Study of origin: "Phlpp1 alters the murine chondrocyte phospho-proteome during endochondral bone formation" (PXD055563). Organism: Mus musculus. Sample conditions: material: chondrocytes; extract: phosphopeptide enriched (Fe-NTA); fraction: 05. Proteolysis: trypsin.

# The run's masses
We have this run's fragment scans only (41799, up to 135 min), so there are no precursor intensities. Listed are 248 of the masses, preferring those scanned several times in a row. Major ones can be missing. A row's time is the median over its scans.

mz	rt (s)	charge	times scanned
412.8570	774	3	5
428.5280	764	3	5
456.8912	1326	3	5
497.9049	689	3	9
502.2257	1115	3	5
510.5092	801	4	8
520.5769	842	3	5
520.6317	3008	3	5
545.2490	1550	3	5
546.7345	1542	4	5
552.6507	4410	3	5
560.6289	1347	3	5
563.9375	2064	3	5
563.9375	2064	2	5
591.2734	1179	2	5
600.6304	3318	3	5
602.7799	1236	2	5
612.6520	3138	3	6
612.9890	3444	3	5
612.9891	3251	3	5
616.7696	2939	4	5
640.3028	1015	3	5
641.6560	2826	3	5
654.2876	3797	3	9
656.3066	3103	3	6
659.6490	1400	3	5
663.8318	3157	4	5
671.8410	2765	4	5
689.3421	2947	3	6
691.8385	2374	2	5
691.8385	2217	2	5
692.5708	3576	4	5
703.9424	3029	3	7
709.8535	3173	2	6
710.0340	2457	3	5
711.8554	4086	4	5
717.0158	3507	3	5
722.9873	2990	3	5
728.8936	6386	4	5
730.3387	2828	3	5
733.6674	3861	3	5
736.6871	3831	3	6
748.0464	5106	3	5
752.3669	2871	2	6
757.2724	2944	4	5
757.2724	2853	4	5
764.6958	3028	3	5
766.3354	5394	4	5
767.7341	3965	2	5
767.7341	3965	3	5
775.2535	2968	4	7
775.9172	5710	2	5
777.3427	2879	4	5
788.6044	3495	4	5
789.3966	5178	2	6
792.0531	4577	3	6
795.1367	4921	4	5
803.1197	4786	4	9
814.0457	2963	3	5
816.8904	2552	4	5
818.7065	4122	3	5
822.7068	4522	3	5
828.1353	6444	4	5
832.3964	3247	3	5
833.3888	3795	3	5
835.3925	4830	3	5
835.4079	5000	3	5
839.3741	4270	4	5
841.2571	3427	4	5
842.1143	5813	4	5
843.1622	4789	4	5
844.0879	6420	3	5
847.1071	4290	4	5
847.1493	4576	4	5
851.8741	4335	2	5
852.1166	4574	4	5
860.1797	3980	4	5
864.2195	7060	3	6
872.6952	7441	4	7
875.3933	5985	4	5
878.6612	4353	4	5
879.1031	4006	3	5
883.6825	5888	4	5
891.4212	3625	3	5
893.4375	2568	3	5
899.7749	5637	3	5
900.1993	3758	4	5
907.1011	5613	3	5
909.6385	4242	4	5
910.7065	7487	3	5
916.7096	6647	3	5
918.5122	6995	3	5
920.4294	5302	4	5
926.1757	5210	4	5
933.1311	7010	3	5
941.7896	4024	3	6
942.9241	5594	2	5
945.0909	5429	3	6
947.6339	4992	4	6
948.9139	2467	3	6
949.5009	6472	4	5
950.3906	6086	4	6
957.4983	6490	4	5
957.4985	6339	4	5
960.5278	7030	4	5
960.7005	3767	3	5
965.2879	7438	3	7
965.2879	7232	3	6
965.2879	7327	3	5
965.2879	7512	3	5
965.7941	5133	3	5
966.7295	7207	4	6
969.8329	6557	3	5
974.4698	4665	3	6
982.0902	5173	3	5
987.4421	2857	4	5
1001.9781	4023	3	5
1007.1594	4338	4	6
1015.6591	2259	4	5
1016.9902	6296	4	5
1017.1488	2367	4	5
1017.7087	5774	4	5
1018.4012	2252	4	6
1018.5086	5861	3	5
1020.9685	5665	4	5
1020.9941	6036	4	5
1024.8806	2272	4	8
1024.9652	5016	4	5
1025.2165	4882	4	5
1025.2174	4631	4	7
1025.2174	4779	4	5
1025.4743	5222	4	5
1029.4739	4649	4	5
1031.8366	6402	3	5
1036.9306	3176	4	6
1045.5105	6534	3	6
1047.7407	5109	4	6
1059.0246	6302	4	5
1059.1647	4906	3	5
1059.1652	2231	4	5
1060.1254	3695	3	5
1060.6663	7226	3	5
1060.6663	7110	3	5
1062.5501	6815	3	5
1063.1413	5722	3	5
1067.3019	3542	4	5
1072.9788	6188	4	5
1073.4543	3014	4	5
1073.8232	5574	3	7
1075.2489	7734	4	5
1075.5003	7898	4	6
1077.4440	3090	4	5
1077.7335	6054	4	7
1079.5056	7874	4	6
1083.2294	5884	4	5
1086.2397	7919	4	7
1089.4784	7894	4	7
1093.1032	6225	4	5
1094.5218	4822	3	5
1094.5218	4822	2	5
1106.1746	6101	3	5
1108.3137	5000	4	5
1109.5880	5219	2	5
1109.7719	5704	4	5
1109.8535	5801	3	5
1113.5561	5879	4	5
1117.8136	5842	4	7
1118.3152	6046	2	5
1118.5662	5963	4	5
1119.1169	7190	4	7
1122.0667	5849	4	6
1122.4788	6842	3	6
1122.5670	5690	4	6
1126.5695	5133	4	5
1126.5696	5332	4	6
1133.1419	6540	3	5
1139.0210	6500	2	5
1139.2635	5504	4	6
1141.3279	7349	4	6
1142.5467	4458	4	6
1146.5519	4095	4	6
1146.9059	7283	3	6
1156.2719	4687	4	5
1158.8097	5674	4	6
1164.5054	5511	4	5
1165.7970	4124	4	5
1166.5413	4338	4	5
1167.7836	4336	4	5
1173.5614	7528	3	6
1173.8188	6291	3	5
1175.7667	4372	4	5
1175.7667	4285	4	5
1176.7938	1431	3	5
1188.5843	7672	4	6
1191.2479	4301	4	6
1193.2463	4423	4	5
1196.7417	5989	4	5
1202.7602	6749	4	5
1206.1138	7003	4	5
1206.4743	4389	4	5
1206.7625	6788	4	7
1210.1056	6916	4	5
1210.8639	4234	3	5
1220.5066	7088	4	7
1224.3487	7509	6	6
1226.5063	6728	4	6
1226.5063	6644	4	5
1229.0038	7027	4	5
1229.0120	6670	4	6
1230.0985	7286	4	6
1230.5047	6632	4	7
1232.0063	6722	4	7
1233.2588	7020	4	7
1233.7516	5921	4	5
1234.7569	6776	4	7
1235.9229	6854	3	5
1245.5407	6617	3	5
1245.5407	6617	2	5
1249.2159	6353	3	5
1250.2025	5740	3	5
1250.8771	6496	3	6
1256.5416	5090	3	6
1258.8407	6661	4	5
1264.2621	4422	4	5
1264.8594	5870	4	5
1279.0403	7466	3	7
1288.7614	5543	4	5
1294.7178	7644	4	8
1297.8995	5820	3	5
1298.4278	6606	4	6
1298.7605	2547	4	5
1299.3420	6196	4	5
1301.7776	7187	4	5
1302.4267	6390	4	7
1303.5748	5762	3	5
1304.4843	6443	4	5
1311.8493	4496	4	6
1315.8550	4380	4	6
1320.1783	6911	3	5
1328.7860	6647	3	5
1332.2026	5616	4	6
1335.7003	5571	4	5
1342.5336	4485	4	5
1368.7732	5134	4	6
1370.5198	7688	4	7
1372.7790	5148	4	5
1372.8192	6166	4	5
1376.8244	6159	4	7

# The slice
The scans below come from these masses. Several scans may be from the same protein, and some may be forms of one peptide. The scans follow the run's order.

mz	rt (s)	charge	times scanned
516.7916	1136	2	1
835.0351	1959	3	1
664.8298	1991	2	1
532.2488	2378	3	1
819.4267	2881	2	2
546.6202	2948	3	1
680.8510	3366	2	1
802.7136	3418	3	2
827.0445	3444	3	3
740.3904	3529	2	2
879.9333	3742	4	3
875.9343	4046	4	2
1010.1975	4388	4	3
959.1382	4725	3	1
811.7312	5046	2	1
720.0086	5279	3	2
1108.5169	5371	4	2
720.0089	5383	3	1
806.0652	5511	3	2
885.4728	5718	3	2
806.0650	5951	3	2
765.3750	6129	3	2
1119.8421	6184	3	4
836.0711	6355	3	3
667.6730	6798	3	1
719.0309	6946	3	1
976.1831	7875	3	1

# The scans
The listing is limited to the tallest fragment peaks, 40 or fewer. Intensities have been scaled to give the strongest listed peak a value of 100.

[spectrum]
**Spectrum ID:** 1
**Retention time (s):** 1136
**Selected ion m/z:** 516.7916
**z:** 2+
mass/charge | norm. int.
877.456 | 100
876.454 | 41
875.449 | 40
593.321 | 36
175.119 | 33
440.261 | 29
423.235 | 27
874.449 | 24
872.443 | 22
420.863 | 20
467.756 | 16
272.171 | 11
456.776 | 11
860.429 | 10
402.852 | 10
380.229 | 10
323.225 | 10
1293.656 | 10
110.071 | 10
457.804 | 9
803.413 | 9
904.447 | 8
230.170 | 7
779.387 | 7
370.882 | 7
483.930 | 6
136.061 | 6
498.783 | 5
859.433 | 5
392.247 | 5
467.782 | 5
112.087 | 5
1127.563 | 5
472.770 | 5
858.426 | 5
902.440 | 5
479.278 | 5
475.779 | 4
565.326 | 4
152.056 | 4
Fragment ions:
y1	175.119
y2	272.171
y4	440.261
b1	392.247
b2	479.278
b3	593.321
y4-NH3	423.235
a3	565.326
R-NH3 immonium	112.087
Proposed sequence: [TMTpro]-SSNPAPR [0.55]; or [TMTpro]-SSNPPAR [0.45]
The fragments do not clearly separate these candidates.
Source protein: Homeodomain-interacting protein kinase 1 (Hipk1, O88904), if the peptide is right

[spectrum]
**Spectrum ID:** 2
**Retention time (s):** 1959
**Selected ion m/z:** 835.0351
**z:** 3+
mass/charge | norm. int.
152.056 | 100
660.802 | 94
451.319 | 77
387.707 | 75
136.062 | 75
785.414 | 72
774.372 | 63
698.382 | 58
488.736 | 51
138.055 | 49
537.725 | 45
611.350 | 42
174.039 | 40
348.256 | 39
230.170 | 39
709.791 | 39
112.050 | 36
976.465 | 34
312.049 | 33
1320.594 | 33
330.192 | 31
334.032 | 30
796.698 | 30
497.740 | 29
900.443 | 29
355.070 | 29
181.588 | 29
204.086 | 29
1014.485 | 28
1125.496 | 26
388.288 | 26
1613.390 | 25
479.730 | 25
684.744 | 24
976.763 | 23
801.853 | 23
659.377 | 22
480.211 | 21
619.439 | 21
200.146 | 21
Fragment ions:
y1	451.319
y2	611.350
y3	698.382
y4	785.414
y5	900.443
y6	1014.485
b5++	480.211
b6++	537.725
b9++	709.791
b3-H3PO4	659.377
b3-H3PO4++	330.192
b4-H3PO4++	387.707
b6-H3PO4	976.465
b6-H3PO4++	488.736
b9-H3PO4	1320.594
b9-H3PO4++	660.802
Proposed sequence: [TMTpro]-RDT[Phospho]DSDTQDANDSSC[Carbamidomethyl]K[TMTpro] [0.99]
Source protein: Disks large-associated protein 4 (Dlgap4, B1AZP2)

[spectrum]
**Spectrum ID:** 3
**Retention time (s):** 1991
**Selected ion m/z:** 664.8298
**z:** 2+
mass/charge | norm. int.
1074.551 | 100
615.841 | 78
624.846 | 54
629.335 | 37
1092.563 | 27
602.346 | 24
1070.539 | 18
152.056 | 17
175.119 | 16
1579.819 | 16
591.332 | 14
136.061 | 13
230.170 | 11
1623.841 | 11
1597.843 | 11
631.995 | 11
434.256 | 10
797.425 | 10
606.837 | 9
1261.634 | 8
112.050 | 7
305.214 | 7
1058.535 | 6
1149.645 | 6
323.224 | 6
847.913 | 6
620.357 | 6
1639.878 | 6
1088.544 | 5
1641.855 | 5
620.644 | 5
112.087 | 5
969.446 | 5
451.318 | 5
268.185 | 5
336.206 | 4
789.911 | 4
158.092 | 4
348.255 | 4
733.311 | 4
Fragment ions:
y1	175.119
y5	629.335
b1	434.256
y1-NH3	158.092
y7-H3PO4	797.425
b3-H3PO4	602.346
precursor-H3PO4++	615.841
R-NH3 immonium	112.087
whole tag	305.214
Proposed sequence: [TMTpro]-EVS[Phospho]PQQTR [0.85]
Source protein: E3 ubiquitin-protein ligase RAD18 (Rad18, Q9QXK2)

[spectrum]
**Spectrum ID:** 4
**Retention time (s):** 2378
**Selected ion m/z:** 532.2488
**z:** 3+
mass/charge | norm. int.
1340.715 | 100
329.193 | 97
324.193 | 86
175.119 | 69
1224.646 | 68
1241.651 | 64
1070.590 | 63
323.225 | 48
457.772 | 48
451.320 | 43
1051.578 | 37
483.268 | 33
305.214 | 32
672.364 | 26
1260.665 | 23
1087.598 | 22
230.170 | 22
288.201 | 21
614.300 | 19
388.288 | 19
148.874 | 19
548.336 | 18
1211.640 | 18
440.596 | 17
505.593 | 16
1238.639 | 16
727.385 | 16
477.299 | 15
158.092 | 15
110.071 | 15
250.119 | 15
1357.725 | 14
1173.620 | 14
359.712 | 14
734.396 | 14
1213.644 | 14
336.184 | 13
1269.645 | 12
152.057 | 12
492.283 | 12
Fragment ions:
y1	175.119
y3	329.193
b3++	324.193
b4++	359.712
y1-NH3	158.092
b6-H3PO4++	457.772
whole tag	305.214
Proposed sequence: [TMTpro]-RADALT[Phospho]SS[Phospho]PGR [0.75]; or [TMTpro]-RADALT[Phospho]S[Phospho]SPGR [0.15]; or [TMTpro]-RADALTS[Phospho]S[Phospho]PGR [0.05]
The fragments leave the site open.
Source protein: DNA replication licensing factor MCM2 (Mcm2, P97310)

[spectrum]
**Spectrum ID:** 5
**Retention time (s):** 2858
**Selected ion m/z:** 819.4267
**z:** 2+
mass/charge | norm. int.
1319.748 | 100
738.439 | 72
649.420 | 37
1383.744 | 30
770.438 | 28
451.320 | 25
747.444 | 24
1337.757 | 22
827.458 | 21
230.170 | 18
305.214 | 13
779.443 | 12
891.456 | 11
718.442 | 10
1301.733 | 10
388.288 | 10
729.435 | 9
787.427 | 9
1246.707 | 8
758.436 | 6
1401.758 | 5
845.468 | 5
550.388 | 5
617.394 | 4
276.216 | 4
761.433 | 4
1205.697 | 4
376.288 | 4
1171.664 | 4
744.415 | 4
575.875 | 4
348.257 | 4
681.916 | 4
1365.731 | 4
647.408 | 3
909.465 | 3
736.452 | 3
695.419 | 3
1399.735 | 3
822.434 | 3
Fragment ions:
y1	451.320
y3	649.420
b4	822.434
y4-H3PO4	718.442
y5-H3PO4++	575.875
b4-CH4SO	758.436
b5-H3PO4	891.456
precursor-H3PO4++	770.438
precursor-CH4SO++	787.427
whole tag	305.214
Proposed sequence: [Acetyl]-AEM[Oxidation]K[TMTpro]S[Phospho]PTK[TMTpro] [0.98]
Source protein: Myb-binding protein 1A (Mybbp1a, Q7TPV4)

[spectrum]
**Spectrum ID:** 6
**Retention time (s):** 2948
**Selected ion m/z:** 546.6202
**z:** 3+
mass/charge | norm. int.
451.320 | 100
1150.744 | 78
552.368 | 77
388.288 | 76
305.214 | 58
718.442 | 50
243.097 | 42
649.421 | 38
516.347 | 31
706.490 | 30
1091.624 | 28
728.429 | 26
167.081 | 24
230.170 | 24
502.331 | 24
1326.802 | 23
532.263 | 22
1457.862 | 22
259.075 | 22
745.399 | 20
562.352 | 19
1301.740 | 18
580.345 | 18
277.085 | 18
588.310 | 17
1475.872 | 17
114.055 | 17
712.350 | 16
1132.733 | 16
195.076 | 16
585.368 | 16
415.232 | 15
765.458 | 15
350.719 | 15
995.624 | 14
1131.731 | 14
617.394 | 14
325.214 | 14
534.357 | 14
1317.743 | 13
Fragment ions:
y1	451.320
y2	552.368
y3	649.421
y3++	325.214
b1	114.055
b2	243.097
y2-H2O	534.357
y4-H3PO4	718.442
y5-H3PO4	1150.744
whole tag	305.214
Proposed sequence: [Acetyl]-AEM[Oxidation]K[TMTpro]S[Phospho]PTK[TMTpro] [0.99]
Source protein: Myb-binding protein 1A (Mybbp1a, Q7TPV4)

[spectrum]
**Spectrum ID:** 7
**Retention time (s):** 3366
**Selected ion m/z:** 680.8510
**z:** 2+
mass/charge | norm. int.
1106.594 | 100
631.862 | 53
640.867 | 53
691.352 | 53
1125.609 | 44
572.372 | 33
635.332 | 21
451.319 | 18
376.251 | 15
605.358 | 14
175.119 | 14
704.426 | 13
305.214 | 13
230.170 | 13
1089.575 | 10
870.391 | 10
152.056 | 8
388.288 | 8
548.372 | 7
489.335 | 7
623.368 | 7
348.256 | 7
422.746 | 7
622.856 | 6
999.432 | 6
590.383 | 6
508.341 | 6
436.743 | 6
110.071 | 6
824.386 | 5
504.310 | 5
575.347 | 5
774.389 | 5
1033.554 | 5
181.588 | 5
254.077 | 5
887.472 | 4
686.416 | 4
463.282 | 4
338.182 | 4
Fragment ions:
y1	175.119
y2	338.182
y5	691.352
b1	376.251
b2	489.335
y6-H3PO4	774.389
y7-H3PO4	887.472
b3-H3PO4	572.372
a1	348.256
precursor-H3PO4++	631.862
whole tag	305.214
Proposed sequence: [TMTpro]-ALT[Phospho]PQQYR [0.99]
Source protein: snRNA-activating protein complex subunit 4 (Snapc4, Q8BP86)

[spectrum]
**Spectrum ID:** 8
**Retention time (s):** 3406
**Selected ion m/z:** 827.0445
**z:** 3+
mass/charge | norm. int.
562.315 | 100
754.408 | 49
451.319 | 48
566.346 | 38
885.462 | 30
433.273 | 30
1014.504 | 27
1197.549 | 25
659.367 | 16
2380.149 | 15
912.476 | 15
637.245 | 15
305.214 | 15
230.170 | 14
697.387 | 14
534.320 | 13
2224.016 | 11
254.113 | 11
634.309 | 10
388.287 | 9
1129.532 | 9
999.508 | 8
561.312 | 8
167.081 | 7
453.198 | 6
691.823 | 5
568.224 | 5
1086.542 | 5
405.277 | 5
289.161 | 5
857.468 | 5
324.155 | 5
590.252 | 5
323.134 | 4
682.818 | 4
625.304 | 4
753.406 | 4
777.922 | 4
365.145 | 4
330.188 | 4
Fragment ions:
y1	451.319
y2	566.346
y3	697.387
y4	754.408
y6	912.476
y7	999.508
y8	1086.542
b1	433.273
b2	562.315
b3	659.367
b5	885.462
b6	1014.504
b7	1129.532
a1	405.277
a2	534.320
a5	857.468
int(EPP)	324.155
int(EPPE)	453.198
int(PPEED)	568.224
whole tag	305.214
Proposed sequence: [TMTpro]-QEPPEEDS[Phospho]PSSSAGMDK[TMTpro] [0.98]
Source protein: Fos-related antigen 2 (Fosl2, P47930)

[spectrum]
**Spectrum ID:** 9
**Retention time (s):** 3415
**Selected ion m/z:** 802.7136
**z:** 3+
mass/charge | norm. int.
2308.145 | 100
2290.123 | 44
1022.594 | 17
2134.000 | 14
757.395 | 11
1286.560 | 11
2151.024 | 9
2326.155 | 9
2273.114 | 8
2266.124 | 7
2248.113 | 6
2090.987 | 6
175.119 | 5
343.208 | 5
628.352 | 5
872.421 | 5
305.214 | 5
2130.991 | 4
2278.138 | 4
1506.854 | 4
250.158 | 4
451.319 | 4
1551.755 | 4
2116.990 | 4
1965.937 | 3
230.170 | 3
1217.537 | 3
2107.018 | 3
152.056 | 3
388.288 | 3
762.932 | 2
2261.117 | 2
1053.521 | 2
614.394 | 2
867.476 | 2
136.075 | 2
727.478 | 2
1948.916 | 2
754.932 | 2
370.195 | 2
Fragment ions:
y1	175.119
y3	343.208
y4++	250.158
y5	628.352
y6	757.395
y7	872.421
y10	1217.537
b6	1022.594
y6-H2O++	370.195
y11-H3PO4	1286.560
b3-NH3	614.394
b4-NH3	727.478
b11-H3PO4	1551.755
b14-H3PO4	1965.937
Y immonium	136.075
whole tag	305.214
Proposed sequence: [TMTpro]-RGLLYDS[Phospho]SEEDEERPAR [0.90]; or [TMTpro]-RGLLYDSS[Phospho]EEDEERPAR [0.10]
The fragments leave the site open.
Source protein: DNA replication licensing factor MCM2 (Mcm2, P97310)

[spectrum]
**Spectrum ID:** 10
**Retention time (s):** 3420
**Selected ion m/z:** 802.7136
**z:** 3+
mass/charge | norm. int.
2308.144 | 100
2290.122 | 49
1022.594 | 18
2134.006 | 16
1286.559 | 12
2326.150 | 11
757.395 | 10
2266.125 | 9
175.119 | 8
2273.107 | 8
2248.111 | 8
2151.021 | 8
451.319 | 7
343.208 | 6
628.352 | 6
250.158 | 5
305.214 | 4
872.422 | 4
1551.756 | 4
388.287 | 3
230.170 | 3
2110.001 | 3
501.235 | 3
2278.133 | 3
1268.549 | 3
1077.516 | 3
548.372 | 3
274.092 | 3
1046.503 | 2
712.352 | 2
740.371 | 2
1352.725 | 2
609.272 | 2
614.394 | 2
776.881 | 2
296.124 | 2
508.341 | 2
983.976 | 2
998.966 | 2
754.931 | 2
The same precursor as scan 9 and at about the same time. The peaks in common include that scan's b6, y1, y3, y4++, y5, y6 and y7.
Fragment ions:
y1	175.119
y3	343.208
y4++	250.158
y5	628.352
y6	757.395
y7	872.422
y8++	501.235
y10++	609.272
b6	1022.594
y6-NH3	740.371
y11-H3PO4	1286.559
b3-NH3	614.394
b11-H3PO4	1551.756
whole tag	305.214
Proposed sequence: [TMTpro]-RGLLYDS[Phospho]SEEDEERPAR [0.90]; or [TMTpro]-RGLLYDSS[Phospho]EEDEERPAR [0.05]
The fragments leave the site open.
Source protein: DNA replication licensing factor MCM2 (Mcm2, P97310)

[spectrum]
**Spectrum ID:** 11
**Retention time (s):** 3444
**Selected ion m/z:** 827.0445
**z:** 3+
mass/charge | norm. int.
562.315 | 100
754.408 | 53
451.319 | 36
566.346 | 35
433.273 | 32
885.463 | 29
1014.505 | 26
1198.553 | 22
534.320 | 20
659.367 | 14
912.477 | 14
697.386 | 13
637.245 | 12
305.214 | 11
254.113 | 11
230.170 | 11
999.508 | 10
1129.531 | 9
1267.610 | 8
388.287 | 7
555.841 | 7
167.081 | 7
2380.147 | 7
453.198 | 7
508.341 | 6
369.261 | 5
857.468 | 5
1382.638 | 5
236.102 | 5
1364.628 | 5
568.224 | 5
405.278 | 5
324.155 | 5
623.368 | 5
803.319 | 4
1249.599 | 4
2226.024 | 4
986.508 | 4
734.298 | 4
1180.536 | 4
The same precursor as scan 8. Shared peaks include scan 8's b6, b7, y1, y2, y3, y4, y6 and y7.
Fragment ions:
y1	451.319
y2	566.346
y3	697.386
y4	754.408
y6	912.477
y7	999.508
b1	433.273
b2	562.315
b3	659.367
b5	885.463
b6	1014.505
b7	1129.531
b8-H3PO4	1198.553
b10-H3PO4	1382.638
a1	405.278
a2	534.320
a5	857.468
a6	986.508
int(EPP)	324.155
int(EPPE)	453.198
int(PPEED)	568.224
whole tag	305.214
Proposed sequence: [TMTpro]-QEPPEEDS[Phospho]PSSSAGMDK[TMTpro] [0.95]
Source protein: Fos-related antigen 2 (Fosl2, P47930)

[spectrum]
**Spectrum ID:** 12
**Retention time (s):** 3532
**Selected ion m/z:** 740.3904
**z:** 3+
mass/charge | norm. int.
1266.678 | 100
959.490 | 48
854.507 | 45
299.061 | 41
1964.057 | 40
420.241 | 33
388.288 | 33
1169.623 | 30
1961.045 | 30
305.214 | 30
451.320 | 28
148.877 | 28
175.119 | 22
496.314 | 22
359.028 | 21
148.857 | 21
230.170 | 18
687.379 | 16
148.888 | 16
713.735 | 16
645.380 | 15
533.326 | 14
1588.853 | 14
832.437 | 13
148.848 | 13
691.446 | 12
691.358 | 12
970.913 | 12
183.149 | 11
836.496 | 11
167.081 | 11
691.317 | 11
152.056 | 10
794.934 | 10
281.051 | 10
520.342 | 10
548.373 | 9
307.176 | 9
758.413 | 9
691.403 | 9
Fragment ions:
y1	175.119
y6++	496.314
b1	420.241
b2	533.326
b5	832.437
y3-NH3	691.446
y9-H3PO4++	645.380
y12-H3PO4	1588.853
y12-H3PO4++	794.934
whole tag	305.214
Proposed sequence: [TMTpro]-DIPSDTQS[Phospho]PVSTK[TMTpro]R [0.75]; or [TMTpro]-DIPSDT[Phospho]QSPVSTK[TMTpro]R [0.10]
The fragments leave the site open.
Source protein: Myb-binding protein 1A (Mybbp1a, Q7TPV4)

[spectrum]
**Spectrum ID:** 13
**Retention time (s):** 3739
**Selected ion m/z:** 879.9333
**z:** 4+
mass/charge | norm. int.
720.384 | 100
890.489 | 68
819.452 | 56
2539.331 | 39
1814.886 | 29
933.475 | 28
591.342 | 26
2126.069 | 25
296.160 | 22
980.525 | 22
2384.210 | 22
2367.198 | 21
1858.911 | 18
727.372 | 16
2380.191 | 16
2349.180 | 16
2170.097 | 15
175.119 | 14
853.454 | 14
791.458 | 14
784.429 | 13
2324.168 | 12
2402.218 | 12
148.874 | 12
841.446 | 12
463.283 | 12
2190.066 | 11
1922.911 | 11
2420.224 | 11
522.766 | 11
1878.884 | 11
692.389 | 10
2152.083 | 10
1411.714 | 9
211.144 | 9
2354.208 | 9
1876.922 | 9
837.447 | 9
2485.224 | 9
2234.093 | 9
Fragment ions:
y1	175.119
y9++	522.766
b2	463.283
b3	591.342
b4	720.384
b5	819.452
b6	890.489
y7-CH4SO	727.372
y9-CH4SO	980.525
y18-H3PO4	1922.911
y21-H3PO4	2234.093
a4	692.389
a5	791.458
int(PPT)	296.160
Proposed sequence: [TMTpro]-GTQEVAPPTPLTPTSHTANTS[Phospho]PRPVSGM[Oxidation]ER [0.40]; or [TMTpro]-GTQEVAPPTPLT[Phospho]PTSHTANTSPRPVSGM[Oxidation]ER [0.10]; or [TMTpro]-GTQEVAPPT[Phospho]PLTPTSHTANTSPRPVSGM[Oxidation]ER [0.10]; or [TMTpro]-GTQEVAPPTPLTPTS[Phospho]HTANTSPRPVSGM[Oxidation]ER [0.10]
The fragments leave the site open.
Source protein: Casein kinase I isoform delta (Csnk1d, Q9DC28), if the peptide is right

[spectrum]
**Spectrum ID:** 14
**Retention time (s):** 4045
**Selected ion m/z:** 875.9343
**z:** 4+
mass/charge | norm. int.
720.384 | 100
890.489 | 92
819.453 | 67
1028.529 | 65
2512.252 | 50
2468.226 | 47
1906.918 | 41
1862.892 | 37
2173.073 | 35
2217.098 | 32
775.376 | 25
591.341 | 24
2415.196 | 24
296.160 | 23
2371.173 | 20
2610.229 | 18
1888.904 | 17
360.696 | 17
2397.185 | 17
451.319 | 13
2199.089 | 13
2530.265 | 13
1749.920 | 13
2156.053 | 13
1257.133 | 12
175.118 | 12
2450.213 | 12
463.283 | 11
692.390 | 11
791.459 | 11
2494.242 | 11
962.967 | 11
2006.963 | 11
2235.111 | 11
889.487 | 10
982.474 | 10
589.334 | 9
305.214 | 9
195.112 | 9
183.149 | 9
Fragment ions:
y1	175.118
y7	775.376
y9	1028.529
b2	463.283
b3	591.341
b4	720.384
b5	819.453
b6	890.489
y18-H3PO4	1906.918
y24-H3PO4++	1257.133
a4	692.390
a5	791.459
int(PP)	195.112
int(PPT)	296.160
whole tag	305.214
Proposed sequence: [TMTpro]-GTQEVAPPTPLTPTSHTANTS[Phospho]PRPVSGMER [0.50]; or [TMTpro]-GTQEVAPPT[Phospho]PLTPTSHTANTSPRPVSGMER [0.15]; or [TMTpro]-GTQEVAPPTPLT[Phospho]PTSHTANTSPRPVSGMER [0.10]
The fragments leave the site open.
Source protein: Casein kinase I isoform delta (Csnk1d, Q9DC28), if the peptide is right

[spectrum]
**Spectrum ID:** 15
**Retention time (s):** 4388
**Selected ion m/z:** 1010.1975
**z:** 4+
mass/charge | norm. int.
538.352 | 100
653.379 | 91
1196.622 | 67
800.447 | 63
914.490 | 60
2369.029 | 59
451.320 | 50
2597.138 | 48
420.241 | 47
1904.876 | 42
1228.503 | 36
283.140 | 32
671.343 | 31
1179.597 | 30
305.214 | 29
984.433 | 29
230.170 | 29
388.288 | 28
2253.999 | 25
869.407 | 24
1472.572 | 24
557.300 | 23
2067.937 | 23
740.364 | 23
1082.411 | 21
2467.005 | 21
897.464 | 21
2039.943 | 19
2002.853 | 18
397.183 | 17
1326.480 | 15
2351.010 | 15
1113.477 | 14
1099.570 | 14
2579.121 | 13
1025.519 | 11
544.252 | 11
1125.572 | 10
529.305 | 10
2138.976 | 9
Fragment ions:
y1	451.320
y2	538.352
y3	653.379
y4	800.447
y5	914.490
y7	1099.570
y8	1196.622
b1	420.241
b2	557.300
b3	671.343
b6	1082.411
b8	1326.480
b11	2002.853
b15	2467.005
y5-NH3	897.464
y6-NH3	1025.519
y8-NH3	1179.597
b4-H3PO4	740.364
b5-H3PO4	869.407
b6-H3PO4	984.433
b7-H3PO4	1113.477
b8-H3PO4	1228.503
b10-H3PO4	1472.572
b11-H3PO4	1904.876
b12-H3PO4	2067.937
b13-H3PO4	2138.976
b14-H3PO4	2253.999
b15-H3PO4	2369.029
b17-H3PO4	2597.138
a2	529.305
int(PGQ)	283.140
int(PGQN)	397.183
int(PGQNF)	544.252
whole tag	305.214
Proposed sequence: [TMTpro]-DHNS[Phospho]EDEDEDK[TMTpro]YADDIDM[Oxidation]PGQNFDSK[TMTpro] [0.99]
Source protein: Pre-mRNA-splicing factor SLU7 (Slu7, Q8BHJ9)

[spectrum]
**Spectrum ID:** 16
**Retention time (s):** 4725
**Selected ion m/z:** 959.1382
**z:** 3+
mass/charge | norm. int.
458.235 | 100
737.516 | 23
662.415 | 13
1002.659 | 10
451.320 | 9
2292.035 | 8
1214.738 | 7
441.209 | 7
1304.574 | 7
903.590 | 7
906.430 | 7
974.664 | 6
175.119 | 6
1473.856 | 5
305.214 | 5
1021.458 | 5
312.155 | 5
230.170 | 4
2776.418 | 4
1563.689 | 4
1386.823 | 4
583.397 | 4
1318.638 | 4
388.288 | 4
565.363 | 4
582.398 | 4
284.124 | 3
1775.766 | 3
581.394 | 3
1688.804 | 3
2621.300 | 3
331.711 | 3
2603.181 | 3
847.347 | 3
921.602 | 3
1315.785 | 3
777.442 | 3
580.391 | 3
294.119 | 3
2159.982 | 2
Fragment ions:
y1	175.119
y4	458.235
y8	906.430
y9	1021.458
y12	1304.574
y15	1563.689
y17	1775.766
b1	737.516
y4-NH3	441.209
b3-H3PO4	903.590
b4-H3PO4	1002.659
b6-H3PO4	1214.738
b7-H3PO4	1315.785
b8-H3PO4	1386.823
b9-H3PO4	1473.856
int(PAD)	284.124
int(VPD)	312.155
whole tag	305.214
Proposed sequence: [TMTpro]-K[TMTpro]PS[Phospho]VPDTASPADDSFVDPGER [0.98]
Source protein: SH2/SH3 adapter protein Nck1 (Nck1, Q99M51)

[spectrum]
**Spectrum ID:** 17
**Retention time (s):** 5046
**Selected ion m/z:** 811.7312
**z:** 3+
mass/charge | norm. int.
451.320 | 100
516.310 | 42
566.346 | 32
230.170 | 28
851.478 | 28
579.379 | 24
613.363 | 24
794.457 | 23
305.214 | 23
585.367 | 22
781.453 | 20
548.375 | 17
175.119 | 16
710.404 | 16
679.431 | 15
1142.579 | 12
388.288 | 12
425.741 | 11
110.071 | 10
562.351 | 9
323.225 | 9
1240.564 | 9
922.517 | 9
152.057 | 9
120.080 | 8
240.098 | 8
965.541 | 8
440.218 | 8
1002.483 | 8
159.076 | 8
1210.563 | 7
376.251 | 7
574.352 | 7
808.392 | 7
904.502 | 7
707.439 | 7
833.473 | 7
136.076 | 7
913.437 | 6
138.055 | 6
Fragment ions:
y1	451.320
y2	566.346
y3	679.431
y4	794.457
b7	1002.483
b3-H3PO4	574.352
b6-H3PO4	833.473
b6-H2O	913.437
b7-H3PO4	904.502
whole tag	305.214
Proposed sequence: [TMTpro]-SS[Phospho]ITSAASSM[Oxidation]DSLDIDK[TMTpro] selected as M+1 [0.40]; or [TMTpro]-S[Phospho]SITSAASSM[Oxidation]DSLDIDK[TMTpro] selected as M+1 [0.15]; or [TMTpro]-SSIT[Phospho]SAASSM[Oxidation]DSLDIDK[TMTpro] selected as M+1 [0.10]; or [TMTpro]-SSITSAASS[Phospho]M[Oxidation]DSLDIDK[TMTpro] selected as M+1 [0.05]
The fragments leave the site open.
Source protein: Ras association (RalGDS/AF-6) and pleckstrin homology domains 1 (Raph1, F2Z3U3), if the peptide is right

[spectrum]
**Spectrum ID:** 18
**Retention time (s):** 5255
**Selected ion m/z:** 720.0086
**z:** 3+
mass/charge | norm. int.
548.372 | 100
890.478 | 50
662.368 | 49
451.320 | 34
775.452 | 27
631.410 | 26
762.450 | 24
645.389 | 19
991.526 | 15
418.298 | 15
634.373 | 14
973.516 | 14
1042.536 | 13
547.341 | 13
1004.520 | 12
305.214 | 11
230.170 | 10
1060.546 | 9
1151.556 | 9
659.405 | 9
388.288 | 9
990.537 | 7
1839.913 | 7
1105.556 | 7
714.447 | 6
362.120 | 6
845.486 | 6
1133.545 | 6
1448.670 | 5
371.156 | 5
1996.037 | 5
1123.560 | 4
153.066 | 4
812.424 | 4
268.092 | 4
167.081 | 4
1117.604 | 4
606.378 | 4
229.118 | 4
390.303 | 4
Fragment ions:
y1	451.320
y2	548.372
b1	418.298
b2	547.341
b3	662.368
b4	775.452
b5	890.478
b6	991.526
b7	1151.556
y3-H3PO4	631.410
y4-H3PO4	762.450
b6-H2O	973.516
b7-H2O	1133.545
a1	390.303
a3	634.373
a7	1123.560
int(DL)	229.118
whole tag	305.214
Proposed sequence: [TMTpro]-LEDLDTC[Carbamidomethyl]M[Oxidation]MT[Phospho]PK[TMTpro] [0.95]
Source protein: F-actin-uncapping protein LRRC16A (Carmil1, Q6EDY6)

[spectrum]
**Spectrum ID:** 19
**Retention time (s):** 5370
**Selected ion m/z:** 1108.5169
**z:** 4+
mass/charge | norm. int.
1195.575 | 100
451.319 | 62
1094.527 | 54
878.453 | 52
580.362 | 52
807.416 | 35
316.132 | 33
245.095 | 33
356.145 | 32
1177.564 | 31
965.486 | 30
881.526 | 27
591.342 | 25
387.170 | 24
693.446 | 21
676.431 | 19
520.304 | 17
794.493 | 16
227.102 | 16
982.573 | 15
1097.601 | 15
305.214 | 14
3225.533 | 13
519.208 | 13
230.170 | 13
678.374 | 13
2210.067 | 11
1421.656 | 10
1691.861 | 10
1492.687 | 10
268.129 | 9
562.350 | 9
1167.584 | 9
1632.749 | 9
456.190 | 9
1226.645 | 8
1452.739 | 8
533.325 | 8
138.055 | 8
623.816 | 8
Fragment ions:
y1	451.319
y2	580.362
y3	693.446
y4	794.493
y5	881.526
y6	982.573
y7	1097.601
y8	1226.645
y10	1452.739
b2	520.304
b3	591.342
b4	678.374
b5	807.416
b6	878.453
b7	965.486
b8	1094.527
b9	1195.575
y2-H2O	562.350
y13-H3PO4	1691.861
y17-H3PO4	2210.067
b9-H2O	1177.564
b11-H2O	1421.656
b12-H2O	1492.687
a9	1167.584
int(PE)	227.102
int(PM[Oxidation])	245.095
int(PM[Oxidation]A)	316.132
int(PEE)	356.145
int(PM[Oxidation]AA)	387.170
int(PEEY)	519.208
whole tag	305.214
Proposed sequence: [TMTpro]-SQASEASETPM[Oxidation]AASVAPSTPEEYLS[Phospho]GPEEDTSTLEK[TMTpro] [0.75]; or [TMTpro]-SQASEASETPM[Oxidation]AASVAPST[Phospho]PEEYLSGPEEDTSTLEK[TMTpro] [0.10]; or [TMTpro]-SQASEASETPM[Oxidation]AAS[Phospho]VAPSTPEEYLSGPEEDTSTLEK[TMTpro] [0.05]; or [TMTpro]-SQASEASETPM[Oxidation]AASVAPS[Phospho]TPEEYLSGPEEDTSTLEK[TMTpro] [0.05]
The fragments leave the site open.
Source protein: Melanoma-associated antigen H1 (Mageh1, Q9NWG9)

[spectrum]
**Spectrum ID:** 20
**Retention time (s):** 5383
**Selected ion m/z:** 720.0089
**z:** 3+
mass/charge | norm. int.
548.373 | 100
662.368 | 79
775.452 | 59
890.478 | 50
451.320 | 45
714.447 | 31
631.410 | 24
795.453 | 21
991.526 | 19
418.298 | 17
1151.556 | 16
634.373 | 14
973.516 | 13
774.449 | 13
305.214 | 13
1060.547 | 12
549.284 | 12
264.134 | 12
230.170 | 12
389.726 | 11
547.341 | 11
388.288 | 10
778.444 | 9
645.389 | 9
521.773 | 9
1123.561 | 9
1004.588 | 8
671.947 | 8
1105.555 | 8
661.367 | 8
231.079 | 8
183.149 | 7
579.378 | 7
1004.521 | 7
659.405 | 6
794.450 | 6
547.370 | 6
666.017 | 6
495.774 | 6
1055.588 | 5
The same precursor as scan 18, but 2 min later. A modification may sit on another residue here, which would move the fragments between the two sites. The peaks in common include that scan's b2, b3, b4, b5, b6, b7, y1 and y2.
Fragment ions:
y1	451.320
y2	548.373
b1	418.298
b2	547.341
b3	662.368
b4	775.452
b5	890.478
b6	991.526
b7	1151.556
y3-H3PO4	631.410
y4-H3PO4	778.444
y4-H3PO4++	389.726
b6-H2O	973.516
a3	634.373
a7	1123.561
whole tag	305.214
Proposed sequence: [TMTpro]-LEDLDTC[Carbamidomethyl]MM[Oxidation]T[Phospho]PK[TMTpro] [0.98]
Source protein: F-actin-uncapping protein LRRC16A (Carmil1, Q6EDY6)

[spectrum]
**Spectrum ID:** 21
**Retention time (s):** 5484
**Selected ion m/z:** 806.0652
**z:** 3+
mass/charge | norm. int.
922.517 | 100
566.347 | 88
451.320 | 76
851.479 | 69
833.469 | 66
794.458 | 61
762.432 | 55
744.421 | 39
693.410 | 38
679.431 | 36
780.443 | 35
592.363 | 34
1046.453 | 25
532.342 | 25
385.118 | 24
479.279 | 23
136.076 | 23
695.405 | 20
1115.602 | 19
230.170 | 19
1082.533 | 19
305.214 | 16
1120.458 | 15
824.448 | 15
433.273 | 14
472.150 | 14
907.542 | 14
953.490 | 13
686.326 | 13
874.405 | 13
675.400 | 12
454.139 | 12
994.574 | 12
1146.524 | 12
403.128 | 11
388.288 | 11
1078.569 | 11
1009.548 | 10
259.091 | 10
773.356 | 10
Fragment ions:
y1	451.320
y2	566.347
y3	679.431
y4	794.458
y5	907.542
y6	994.574
b2	479.279
b3	592.363
b4	693.410
b5	780.443
b6	851.479
b7	922.517
b8	1009.548
b4-H2O	675.400
b5-H2O	762.432
b6-H2O	833.469
b9-H3PO4	1078.569
whole tag	305.214
Proposed sequence: [TMTpro]-SSITSAASS[Phospho]MDSLDIDK[TMTpro] [0.90]
Source protein: Ras association (RalGDS/AF-6) and pleckstrin homology domains 1 (Raph1, F2Z3U3)

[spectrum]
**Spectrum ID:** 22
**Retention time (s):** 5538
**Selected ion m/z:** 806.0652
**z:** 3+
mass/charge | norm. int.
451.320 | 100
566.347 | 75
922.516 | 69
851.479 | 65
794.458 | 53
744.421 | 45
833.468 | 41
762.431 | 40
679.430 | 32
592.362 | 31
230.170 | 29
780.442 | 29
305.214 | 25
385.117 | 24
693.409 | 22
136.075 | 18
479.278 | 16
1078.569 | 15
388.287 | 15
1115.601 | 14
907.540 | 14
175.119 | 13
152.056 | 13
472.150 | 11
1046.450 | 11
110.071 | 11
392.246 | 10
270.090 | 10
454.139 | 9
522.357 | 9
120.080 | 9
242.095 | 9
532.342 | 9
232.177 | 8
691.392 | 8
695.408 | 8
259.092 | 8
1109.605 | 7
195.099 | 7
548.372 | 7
Same precursor as scan 21. The peaks in common include that scan's b5, b6, b7, y1, y2, y3, y4 and y5.
Fragment ions:
y1	451.320
y2	566.347
y3	679.430
y4	794.458
y5	907.540
y7	1109.605
b1	392.246
b2	479.278
b3	592.362
b4	693.409
b5	780.442
b6	851.479
b7	922.516
b5-H2O	762.431
b6-H2O	833.468
b9-H3PO4	1078.569
whole tag	305.214
Proposed sequence: [TMTpro]-SSITSAASS[Phospho]MDSLDIDK[TMTpro] [0.55]; or [TMTpro]-SSITSAAS[Phospho]SMDSLDIDK[TMTpro] [0.40]
The fragments leave the site open.
Source protein: Ras association (RalGDS/AF-6) and pleckstrin homology domains 1 (Raph1, F2Z3U3)

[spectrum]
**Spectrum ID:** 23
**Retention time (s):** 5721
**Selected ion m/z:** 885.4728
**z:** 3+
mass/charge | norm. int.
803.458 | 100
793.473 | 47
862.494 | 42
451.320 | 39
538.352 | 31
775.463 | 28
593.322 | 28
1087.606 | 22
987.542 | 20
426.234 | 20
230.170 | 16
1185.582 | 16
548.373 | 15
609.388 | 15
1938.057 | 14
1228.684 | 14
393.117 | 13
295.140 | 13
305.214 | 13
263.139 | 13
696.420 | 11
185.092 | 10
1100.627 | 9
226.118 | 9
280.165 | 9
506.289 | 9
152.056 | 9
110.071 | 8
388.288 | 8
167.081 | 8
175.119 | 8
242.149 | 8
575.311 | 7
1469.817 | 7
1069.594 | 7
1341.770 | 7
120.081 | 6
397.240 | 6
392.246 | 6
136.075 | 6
Fragment ions:
y1	451.320
y2	538.352
y3	609.388
y4	696.420
y5	793.473
y5++	397.240
y8	1185.582
b1	392.246
b2	506.289
b3	593.322
b5	803.458
b7	987.542
b8	1100.627
b9	1228.684
b10	1341.770
b11	1469.817
y5-H2O	775.463
y6-H3PO4	862.494
y8-H3PO4	1087.606
b3-H2O	575.311
int(SP-H2O)	167.081
int(SP)	185.092
int(QP)	226.118
int(IQ)	242.149
int(PQS[Phospho])	393.117
int(PSIQ)	426.234
whole tag	305.214
Proposed sequence: [TMTpro]-SNSPLPSIQLQPQS[Phospho]PSASK[TMTpro] [0.99]
Source protein: Protocadherin 1 (Pcdh1, F7BJK1)

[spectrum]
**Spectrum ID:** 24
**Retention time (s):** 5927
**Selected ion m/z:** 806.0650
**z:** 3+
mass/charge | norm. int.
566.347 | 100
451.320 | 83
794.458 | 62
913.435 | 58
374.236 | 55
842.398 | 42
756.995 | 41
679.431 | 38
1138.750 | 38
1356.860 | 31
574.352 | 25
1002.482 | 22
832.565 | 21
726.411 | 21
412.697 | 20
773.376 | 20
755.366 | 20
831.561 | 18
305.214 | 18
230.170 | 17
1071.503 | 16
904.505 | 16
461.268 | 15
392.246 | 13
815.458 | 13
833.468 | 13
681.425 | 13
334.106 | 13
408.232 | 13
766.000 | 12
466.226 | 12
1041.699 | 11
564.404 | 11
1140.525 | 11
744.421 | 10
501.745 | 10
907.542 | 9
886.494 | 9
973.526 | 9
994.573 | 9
The same precursor as scan 21, but 7 min later. A modification may sit on another residue here, which would move the fragments between the two sites. The peaks in common include that scan's y1, y2, y3, y4, y5 and y6.
Fragment ions:
y1	451.320
y2	566.347
y3	679.431
y4	794.458
y5	907.542
y6	994.573
b1	392.246
b4	773.376
b7	1002.482
b2-H3PO4	461.268
b3-H3PO4	574.352
b4-H2O	755.366
b5-H2O	842.398
b6-H3PO4	833.468
b6-H2O	913.435
b7-H3PO4	904.505
b8-H2O	1071.503
int(SMD)	334.106
whole tag	305.214
Proposed sequence: [TMTpro]-SS[Phospho]ITSAASSMDSLDIDK[TMTpro] [0.85]; or [TMTpro]-S[Phospho]SITSAASSMDSLDIDK[TMTpro] [0.15]
The fragments leave the site open.
Source protein: Ras association (RalGDS/AF-6) and pleckstrin homology domains 1 (Raph1, F2Z3U3)

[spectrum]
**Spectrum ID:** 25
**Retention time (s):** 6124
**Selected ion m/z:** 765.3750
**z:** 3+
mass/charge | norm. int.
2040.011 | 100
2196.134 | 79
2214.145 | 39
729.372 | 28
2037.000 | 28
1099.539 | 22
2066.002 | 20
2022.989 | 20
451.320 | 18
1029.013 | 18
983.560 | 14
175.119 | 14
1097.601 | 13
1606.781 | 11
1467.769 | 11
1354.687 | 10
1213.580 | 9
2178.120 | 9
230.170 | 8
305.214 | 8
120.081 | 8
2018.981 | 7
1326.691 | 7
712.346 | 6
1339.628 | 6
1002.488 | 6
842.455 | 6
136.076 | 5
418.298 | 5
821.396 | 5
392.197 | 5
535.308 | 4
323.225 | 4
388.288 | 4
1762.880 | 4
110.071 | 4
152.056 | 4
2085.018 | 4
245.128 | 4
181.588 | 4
Fragment ions:
y1	175.119
y5	729.372
y6	842.455
y7	1002.488
y8	1099.539
y9	1213.580
y5-NH3	712.346
y11-H3PO4	1339.628
y14-H3PO4	1606.781
y15-H3PO4	1762.880
b7-H3PO4	983.560
b8-H3PO4	1097.601
b10-H3PO4	1354.687
b11-H3PO4	1467.769
int(PFF)	392.197
F immonium	120.081
Y immonium	136.076
whole tag	305.214
Proposed sequence: [TMTpro]-ERPGLGS[Phospho]NPC[Carbamidomethyl]IPFFYR [0.99]
Source protein: Golgin subfamily A member 2 (Golga2, Q921M4)

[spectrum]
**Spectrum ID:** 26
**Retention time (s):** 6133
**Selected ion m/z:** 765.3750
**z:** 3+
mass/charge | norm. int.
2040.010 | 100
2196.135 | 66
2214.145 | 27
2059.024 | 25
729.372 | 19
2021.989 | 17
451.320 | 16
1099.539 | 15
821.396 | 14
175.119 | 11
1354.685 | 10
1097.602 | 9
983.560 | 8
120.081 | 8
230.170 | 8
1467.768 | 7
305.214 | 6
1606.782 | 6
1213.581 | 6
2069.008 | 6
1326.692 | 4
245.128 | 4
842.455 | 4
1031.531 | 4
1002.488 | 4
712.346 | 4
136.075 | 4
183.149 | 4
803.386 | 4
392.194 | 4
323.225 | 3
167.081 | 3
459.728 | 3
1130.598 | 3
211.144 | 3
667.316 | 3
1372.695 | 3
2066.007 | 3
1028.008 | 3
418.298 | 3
The same precursor as scan 25 and at about the same time. Recurring here: that scan's y1, y5, y6, y7, y8 and y9.
Fragment ions:
y1	175.119
y5	729.372
y6	842.455
y7	1002.488
y8	1099.539
y9	1213.581
y5-NH3	712.346
y14-H3PO4	1606.782
b7-H3PO4	983.560
b8-H3PO4	1097.602
b10-H3PO4	1354.685
b11-H3PO4	1467.768
int(PFF)	392.194
F immonium	120.081
Y immonium	136.075
whole tag	305.214
Proposed sequence: [TMTpro]-ERPGLGS[Phospho]NPC[Carbamidomethyl]IPFFYR [0.90]
Source protein: Golgin subfamily A member 2 (Golga2, Q921M4)

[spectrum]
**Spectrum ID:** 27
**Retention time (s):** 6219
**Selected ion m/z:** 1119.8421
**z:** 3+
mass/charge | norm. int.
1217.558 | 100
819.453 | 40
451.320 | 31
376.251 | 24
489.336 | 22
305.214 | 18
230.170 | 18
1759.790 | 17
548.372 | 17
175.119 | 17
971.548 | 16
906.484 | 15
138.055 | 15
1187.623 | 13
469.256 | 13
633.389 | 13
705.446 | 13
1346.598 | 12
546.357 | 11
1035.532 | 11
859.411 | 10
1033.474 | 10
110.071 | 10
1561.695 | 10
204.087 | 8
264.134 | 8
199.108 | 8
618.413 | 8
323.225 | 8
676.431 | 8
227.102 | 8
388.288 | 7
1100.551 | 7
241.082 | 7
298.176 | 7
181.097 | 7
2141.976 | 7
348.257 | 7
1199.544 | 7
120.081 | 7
Fragment ions:
y1	175.119
y3	469.256
y7	859.411
y9	1033.474
y11	1217.558
y12	1346.598
y14	1561.695
y16	1759.790
y20	2141.976
b1	376.251
b2	489.336
b3	546.357
b4	633.389
b6	819.453
b7	906.484
b8	1035.532
y11-H2O	1199.544
a1	348.257
int(TP-H2O)	181.097
int(TP)	199.108
int(EP)	227.102
F immonium	120.081
whole tag	305.214
Proposed sequence: [TMTpro]-AIGSGESET[Phospho]PPSTPTSQEPSSSGGFEFFR [0.90]; or [TMTpro]-AIGSGESETPPST[Phospho]PTSQEPSSSGGFEFFR [0.05]
The fragments leave the site open.
Source protein: Guanine nucleotide exchange factor subunit RIC1 (Ric1, Q69ZJ7)

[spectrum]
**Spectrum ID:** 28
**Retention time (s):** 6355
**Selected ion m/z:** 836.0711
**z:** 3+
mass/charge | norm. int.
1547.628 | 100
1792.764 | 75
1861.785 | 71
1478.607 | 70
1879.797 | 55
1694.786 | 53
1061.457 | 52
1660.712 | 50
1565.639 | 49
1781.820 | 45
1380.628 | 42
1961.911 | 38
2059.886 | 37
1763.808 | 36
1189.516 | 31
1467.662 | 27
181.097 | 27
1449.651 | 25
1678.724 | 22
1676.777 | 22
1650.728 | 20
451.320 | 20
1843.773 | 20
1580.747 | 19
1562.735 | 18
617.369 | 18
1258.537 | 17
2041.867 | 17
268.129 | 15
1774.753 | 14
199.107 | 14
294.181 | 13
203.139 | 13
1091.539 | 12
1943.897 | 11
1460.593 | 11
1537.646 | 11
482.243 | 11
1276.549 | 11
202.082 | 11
Fragment ions:
y2	203.139
b7	1061.457
b8	1189.516
b9	1276.549
b11	1478.607
b12	1565.639
b13	1678.724
b14	1792.764
b15	1879.797
b3-H2O	617.369
b7-H3PO4++	482.243
b8-H3PO4	1091.539
b9-H2O	1258.537
b11-H3PO4	1380.628
b11-H2O	1460.593
b12-H3PO4	1467.662
b12-H2O	1547.628
b13-H3PO4	1580.747
b13-H2O	1660.712
b14-H3PO4	1694.786
b14-H2O	1774.753
b15-H3PO4	1781.820
b15-H2O	1861.785
b17-H2O	2059.886
a12	1537.646
a13	1650.728
int(PT-H2O)	181.097
int(PT)	199.107
int(NS)	202.082
Proposed sequence: [TMTpro]-RSSSS[Phospho]GDQSSDSLNSPTLLAL [0.40]; or [TMTpro]-RSSS[Phospho]SGDQSSDSLNSPTLLAL [0.20]; or [TMTpro]-RSS[Phospho]SSGDQSSDSLNSPTLLAL [0.15]; or [TMTpro]-RS[Phospho]SSSGDQSSDSLNSPTLLAL [0.15]
The fragments leave the site open.
Source protein: Fos-related antigen 2 (Fosl2, P47930)

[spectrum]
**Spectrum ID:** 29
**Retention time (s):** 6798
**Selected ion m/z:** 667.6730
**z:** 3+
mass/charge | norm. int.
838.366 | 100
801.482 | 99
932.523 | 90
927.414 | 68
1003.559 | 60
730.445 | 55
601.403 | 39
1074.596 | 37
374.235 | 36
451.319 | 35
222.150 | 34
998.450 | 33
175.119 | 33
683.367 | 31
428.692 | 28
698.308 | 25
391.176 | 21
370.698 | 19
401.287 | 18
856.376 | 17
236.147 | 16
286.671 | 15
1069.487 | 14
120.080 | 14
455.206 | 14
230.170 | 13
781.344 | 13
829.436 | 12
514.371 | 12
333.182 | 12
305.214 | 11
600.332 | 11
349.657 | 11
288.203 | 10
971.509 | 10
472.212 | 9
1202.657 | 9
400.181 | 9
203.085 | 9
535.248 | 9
Fragment ions:
y1	175.119
y2	288.203
y3	401.287
y4	514.371
y5	601.403
y6	730.445
y7	801.482
y8	932.523
y9	1003.559
y10	1074.596
y12	1202.657
b1	472.212
b3	698.308
b5	856.376
b6	927.414
b7	998.450
b8	1069.487
b3-H3PO4	600.332
b4-H2O	781.344
b5-H2O	838.366
b6-H3PO4	829.436
b8-H3PO4	971.509
int(AM)	203.085
whole tag	305.214
Proposed sequence: [TMTpro]-S[Phospho]PETGAAAMAESIIIR [0.99]
Source protein: Nuclear protein localization protein 4 homolog (Nploc4, A0A991EQV5)

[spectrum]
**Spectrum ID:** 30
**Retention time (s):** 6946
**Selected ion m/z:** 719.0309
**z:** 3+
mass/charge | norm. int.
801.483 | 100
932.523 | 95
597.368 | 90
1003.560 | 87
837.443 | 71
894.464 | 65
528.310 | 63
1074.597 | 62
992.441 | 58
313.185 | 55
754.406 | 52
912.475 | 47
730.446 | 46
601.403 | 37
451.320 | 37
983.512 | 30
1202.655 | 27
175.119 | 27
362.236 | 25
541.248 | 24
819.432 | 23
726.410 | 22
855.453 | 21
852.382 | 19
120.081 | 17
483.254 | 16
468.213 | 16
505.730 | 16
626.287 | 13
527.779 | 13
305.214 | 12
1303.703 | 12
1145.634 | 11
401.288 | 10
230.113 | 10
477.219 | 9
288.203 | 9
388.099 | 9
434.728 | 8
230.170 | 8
Against scan 29, the neutral mass is about 154.07 Da heavier. Shared peaks include that scan's y3, y5, y6, y7, y8, y9, y10 and y12. Shifted by that mass: scan 29's b1 to 626.287 (b3 here), b3 to 852.382 (b5 here).
Fragment ions:
y1	175.119
y2	288.203
y3	401.288
y5	601.403
y6	730.446
y7	801.483
y8	932.523
y9	1003.560
y10	1074.597
y11	1145.634
y12	1202.655
y13	1303.703
b1	362.236
b3	626.287
b5	852.382
b3-H3PO4	528.310
b5-H3PO4	754.406
b6-H3PO4	855.453
b7-H3PO4	912.475
b7-H2O	992.441
b8-H3PO4	983.512
int(TGA)	230.113
whole tag	305.214
Proposed sequence: [TMTpro]-GPS[Phospho]PETGAAAMAESIIIR [0.99]
Source protein: Nuclear protein localization protein 4 homolog (Nploc4, A0A991EQV5)

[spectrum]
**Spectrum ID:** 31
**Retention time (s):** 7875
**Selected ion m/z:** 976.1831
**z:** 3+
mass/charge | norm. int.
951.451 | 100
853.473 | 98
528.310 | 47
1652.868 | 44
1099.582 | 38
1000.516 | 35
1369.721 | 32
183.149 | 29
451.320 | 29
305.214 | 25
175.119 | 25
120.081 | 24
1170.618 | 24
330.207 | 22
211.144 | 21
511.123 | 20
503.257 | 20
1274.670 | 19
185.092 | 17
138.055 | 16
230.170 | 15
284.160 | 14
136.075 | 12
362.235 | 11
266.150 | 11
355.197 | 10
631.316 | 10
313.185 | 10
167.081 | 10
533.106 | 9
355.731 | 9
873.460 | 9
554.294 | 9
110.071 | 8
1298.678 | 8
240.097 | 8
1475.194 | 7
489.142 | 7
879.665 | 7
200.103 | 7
Fragment ions:
y1	175.119
y4	503.257
y5	631.316
y8	1000.516
y9	1099.582
y10	1170.618
y11	1298.678
y12	1369.721
y15	1652.868
b1	362.235
b6	951.451
b9	1274.670
b3-H3PO4	528.310
b6-H3PO4	853.473
int(PS-H2O)	167.081
int(PL-CO)	183.149
int(PS)	185.092
int(AQ)	200.103
int(PL)	211.144
int(PSV-H2O)	266.150
int(PSV)	284.160
int(LQA)	313.185
int(PSVA)	355.197
int(PSVAQA)	554.294
whole tag	305.214
Proposed sequence: [TMTpro]-GPS[Phospho]PLDPLLPSVAQAVQQLQAQER [0.99]
Source protein: UPF0500 protein C1orf216 homolog (Q8BP99)

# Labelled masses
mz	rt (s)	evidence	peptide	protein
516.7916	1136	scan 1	[TMTpro]-SSNPAPR (uncertain)	Hipk1, if the peptide is right
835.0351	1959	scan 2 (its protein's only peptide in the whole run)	[TMTpro]-RDT[Phospho]DSDTQDANDSSC[Carbamidomethyl]K[TMTpro]	Dlgap4 (rests on one peptide)
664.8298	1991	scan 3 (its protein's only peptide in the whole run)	[TMTpro]-EVS[Phospho]PQQTR	Rad18 (rests on one peptide)
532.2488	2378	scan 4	[TMTpro]-RADALT[Phospho]SS[Phospho]PGR (site uncertain)	Mcm2
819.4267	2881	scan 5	[Acetyl]-AEM[Oxidation]K[TMTpro]S[Phospho]PTK[TMTpro]	Mybbp1a
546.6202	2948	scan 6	[Acetyl]-AEM[Oxidation]K[TMTpro]S[Phospho]PTK[TMTpro]	Mybbp1a
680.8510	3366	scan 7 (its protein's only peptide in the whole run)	[TMTpro]-ALT[Phospho]PQQYR	Snapc4 (rests on one peptide)
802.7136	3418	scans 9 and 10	[TMTpro]-RGLLYDS[Phospho]SEEDEERPAR (site uncertain)	Mcm2
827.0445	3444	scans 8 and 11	[TMTpro]-QEPPEEDS[Phospho]PSSSAGMDK[TMTpro]	Fosl2
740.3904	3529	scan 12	[TMTpro]-DIPSDTQS[Phospho]PVSTK[TMTpro]R (site uncertain)	Mybbp1a
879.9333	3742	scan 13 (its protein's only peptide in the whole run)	[TMTpro]-GTQEVAPPTPLTPTSHTANTS[Phospho]PRPVSGM[Oxidation]ER (only a guess)	Csnk1d, if the peptide is right (rests on one peptide)
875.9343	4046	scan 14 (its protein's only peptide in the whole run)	[TMTpro]-GTQEVAPPTPLTPTSHTANTS[Phospho]PRPVSGMER (uncertain)	Csnk1d, if the peptide is right (rests on one peptide)
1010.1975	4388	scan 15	[TMTpro]-DHNS[Phospho]EDEDEDK[TMTpro]YADDIDM[Oxidation]PGQNFDSK[TMTpro]	Slu7
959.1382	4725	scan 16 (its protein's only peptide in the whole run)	[TMTpro]-K[TMTpro]PS[Phospho]VPDTASPADDSFVDPGER	Nck1 (rests on one peptide)
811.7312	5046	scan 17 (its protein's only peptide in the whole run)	[TMTpro]-SS[Phospho]ITSAASSM[Oxidation]DSLDIDK[TMTpro] selected as M+1 (only a guess)	Raph1, if the peptide is right (rests on one peptide)
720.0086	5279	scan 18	[TMTpro]-LEDLDTC[Carbamidomethyl]M[Oxidation]MT[Phospho]PK[TMTpro]	Carmil1
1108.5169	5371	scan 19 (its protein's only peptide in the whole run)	[TMTpro]-SQASEASETPM[Oxidation]AASVAPSTPEEYLS[Phospho]GPEEDTSTLEK[TMTpro] (site uncertain)	Mageh1 (rests on one peptide)
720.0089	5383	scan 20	[TMTpro]-LEDLDTC[Carbamidomethyl]MM[Oxidation]T[Phospho]PK[TMTpro]	Carmil1
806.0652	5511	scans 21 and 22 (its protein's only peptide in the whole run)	[TMTpro]-SSITSAASS[Phospho]MDSLDIDK[TMTpro]	Raph1 (rests on one peptide)
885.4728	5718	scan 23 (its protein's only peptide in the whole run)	[TMTpro]-SNSPLPSIQLQPQS[Phospho]PSASK[TMTpro]	Pcdh1 (rests on one peptide)
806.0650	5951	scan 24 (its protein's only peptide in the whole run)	[TMTpro]-SS[Phospho]ITSAASSMDSLDIDK[TMTpro] (site uncertain)	Raph1 (rests on one peptide)
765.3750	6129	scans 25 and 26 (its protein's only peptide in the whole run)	[TMTpro]-ERPGLGS[Phospho]NPC[Carbamidomethyl]IPFFYR	Golga2 (rests on one peptide)
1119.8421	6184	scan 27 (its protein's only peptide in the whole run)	[TMTpro]-AIGSGESET[Phospho]PPSTPTSQEPSSSGGFEFFR (site uncertain)	Ric1 (rests on one peptide)
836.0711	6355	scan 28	[TMTpro]-RSSSS[Phospho]GDQSSDSLNSPTLLAL (site uncertain)	Fosl2
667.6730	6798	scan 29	[TMTpro]-S[Phospho]PETGAAAMAESIIIR	Nploc4
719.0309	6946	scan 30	[TMTpro]-GPS[Phospho]PETGAAAMAESIIIR	Nploc4
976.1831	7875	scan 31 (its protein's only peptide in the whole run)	[TMTpro]-GPS[Phospho]PLDPLLPSVAQAVQQLQAQER	UPF0500 protein C1orf216 homolog (Q8BP99) (rests on one peptide)

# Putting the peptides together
- Scans 4, 9 and 10: 2 peptides of DNA replication licensing factor MCM2 (Mcm2, P97310). These scans cover residues 34-44 and 133-149 of its 904 residues.
- Scans 5, 6 and 12: 2 peptides of Myb-binding protein 1A (Mybbp1a, Q7TPV4). These scans cover residues 2-9 and 1157-1170 of its 1344 residues.
- Scans 8, 11 and 28: 2 peptides of Fos-related antigen 2 (Fosl2, P47930). These scans cover residues 223-239 and 306-326 of its 326 residues.
- Scans 29 and 30: 2 peptides of Nuclear protein localization protein 4 homolog (Nploc4, A0A991EQV5). These scans cover residues 34-51 of its 651 residues.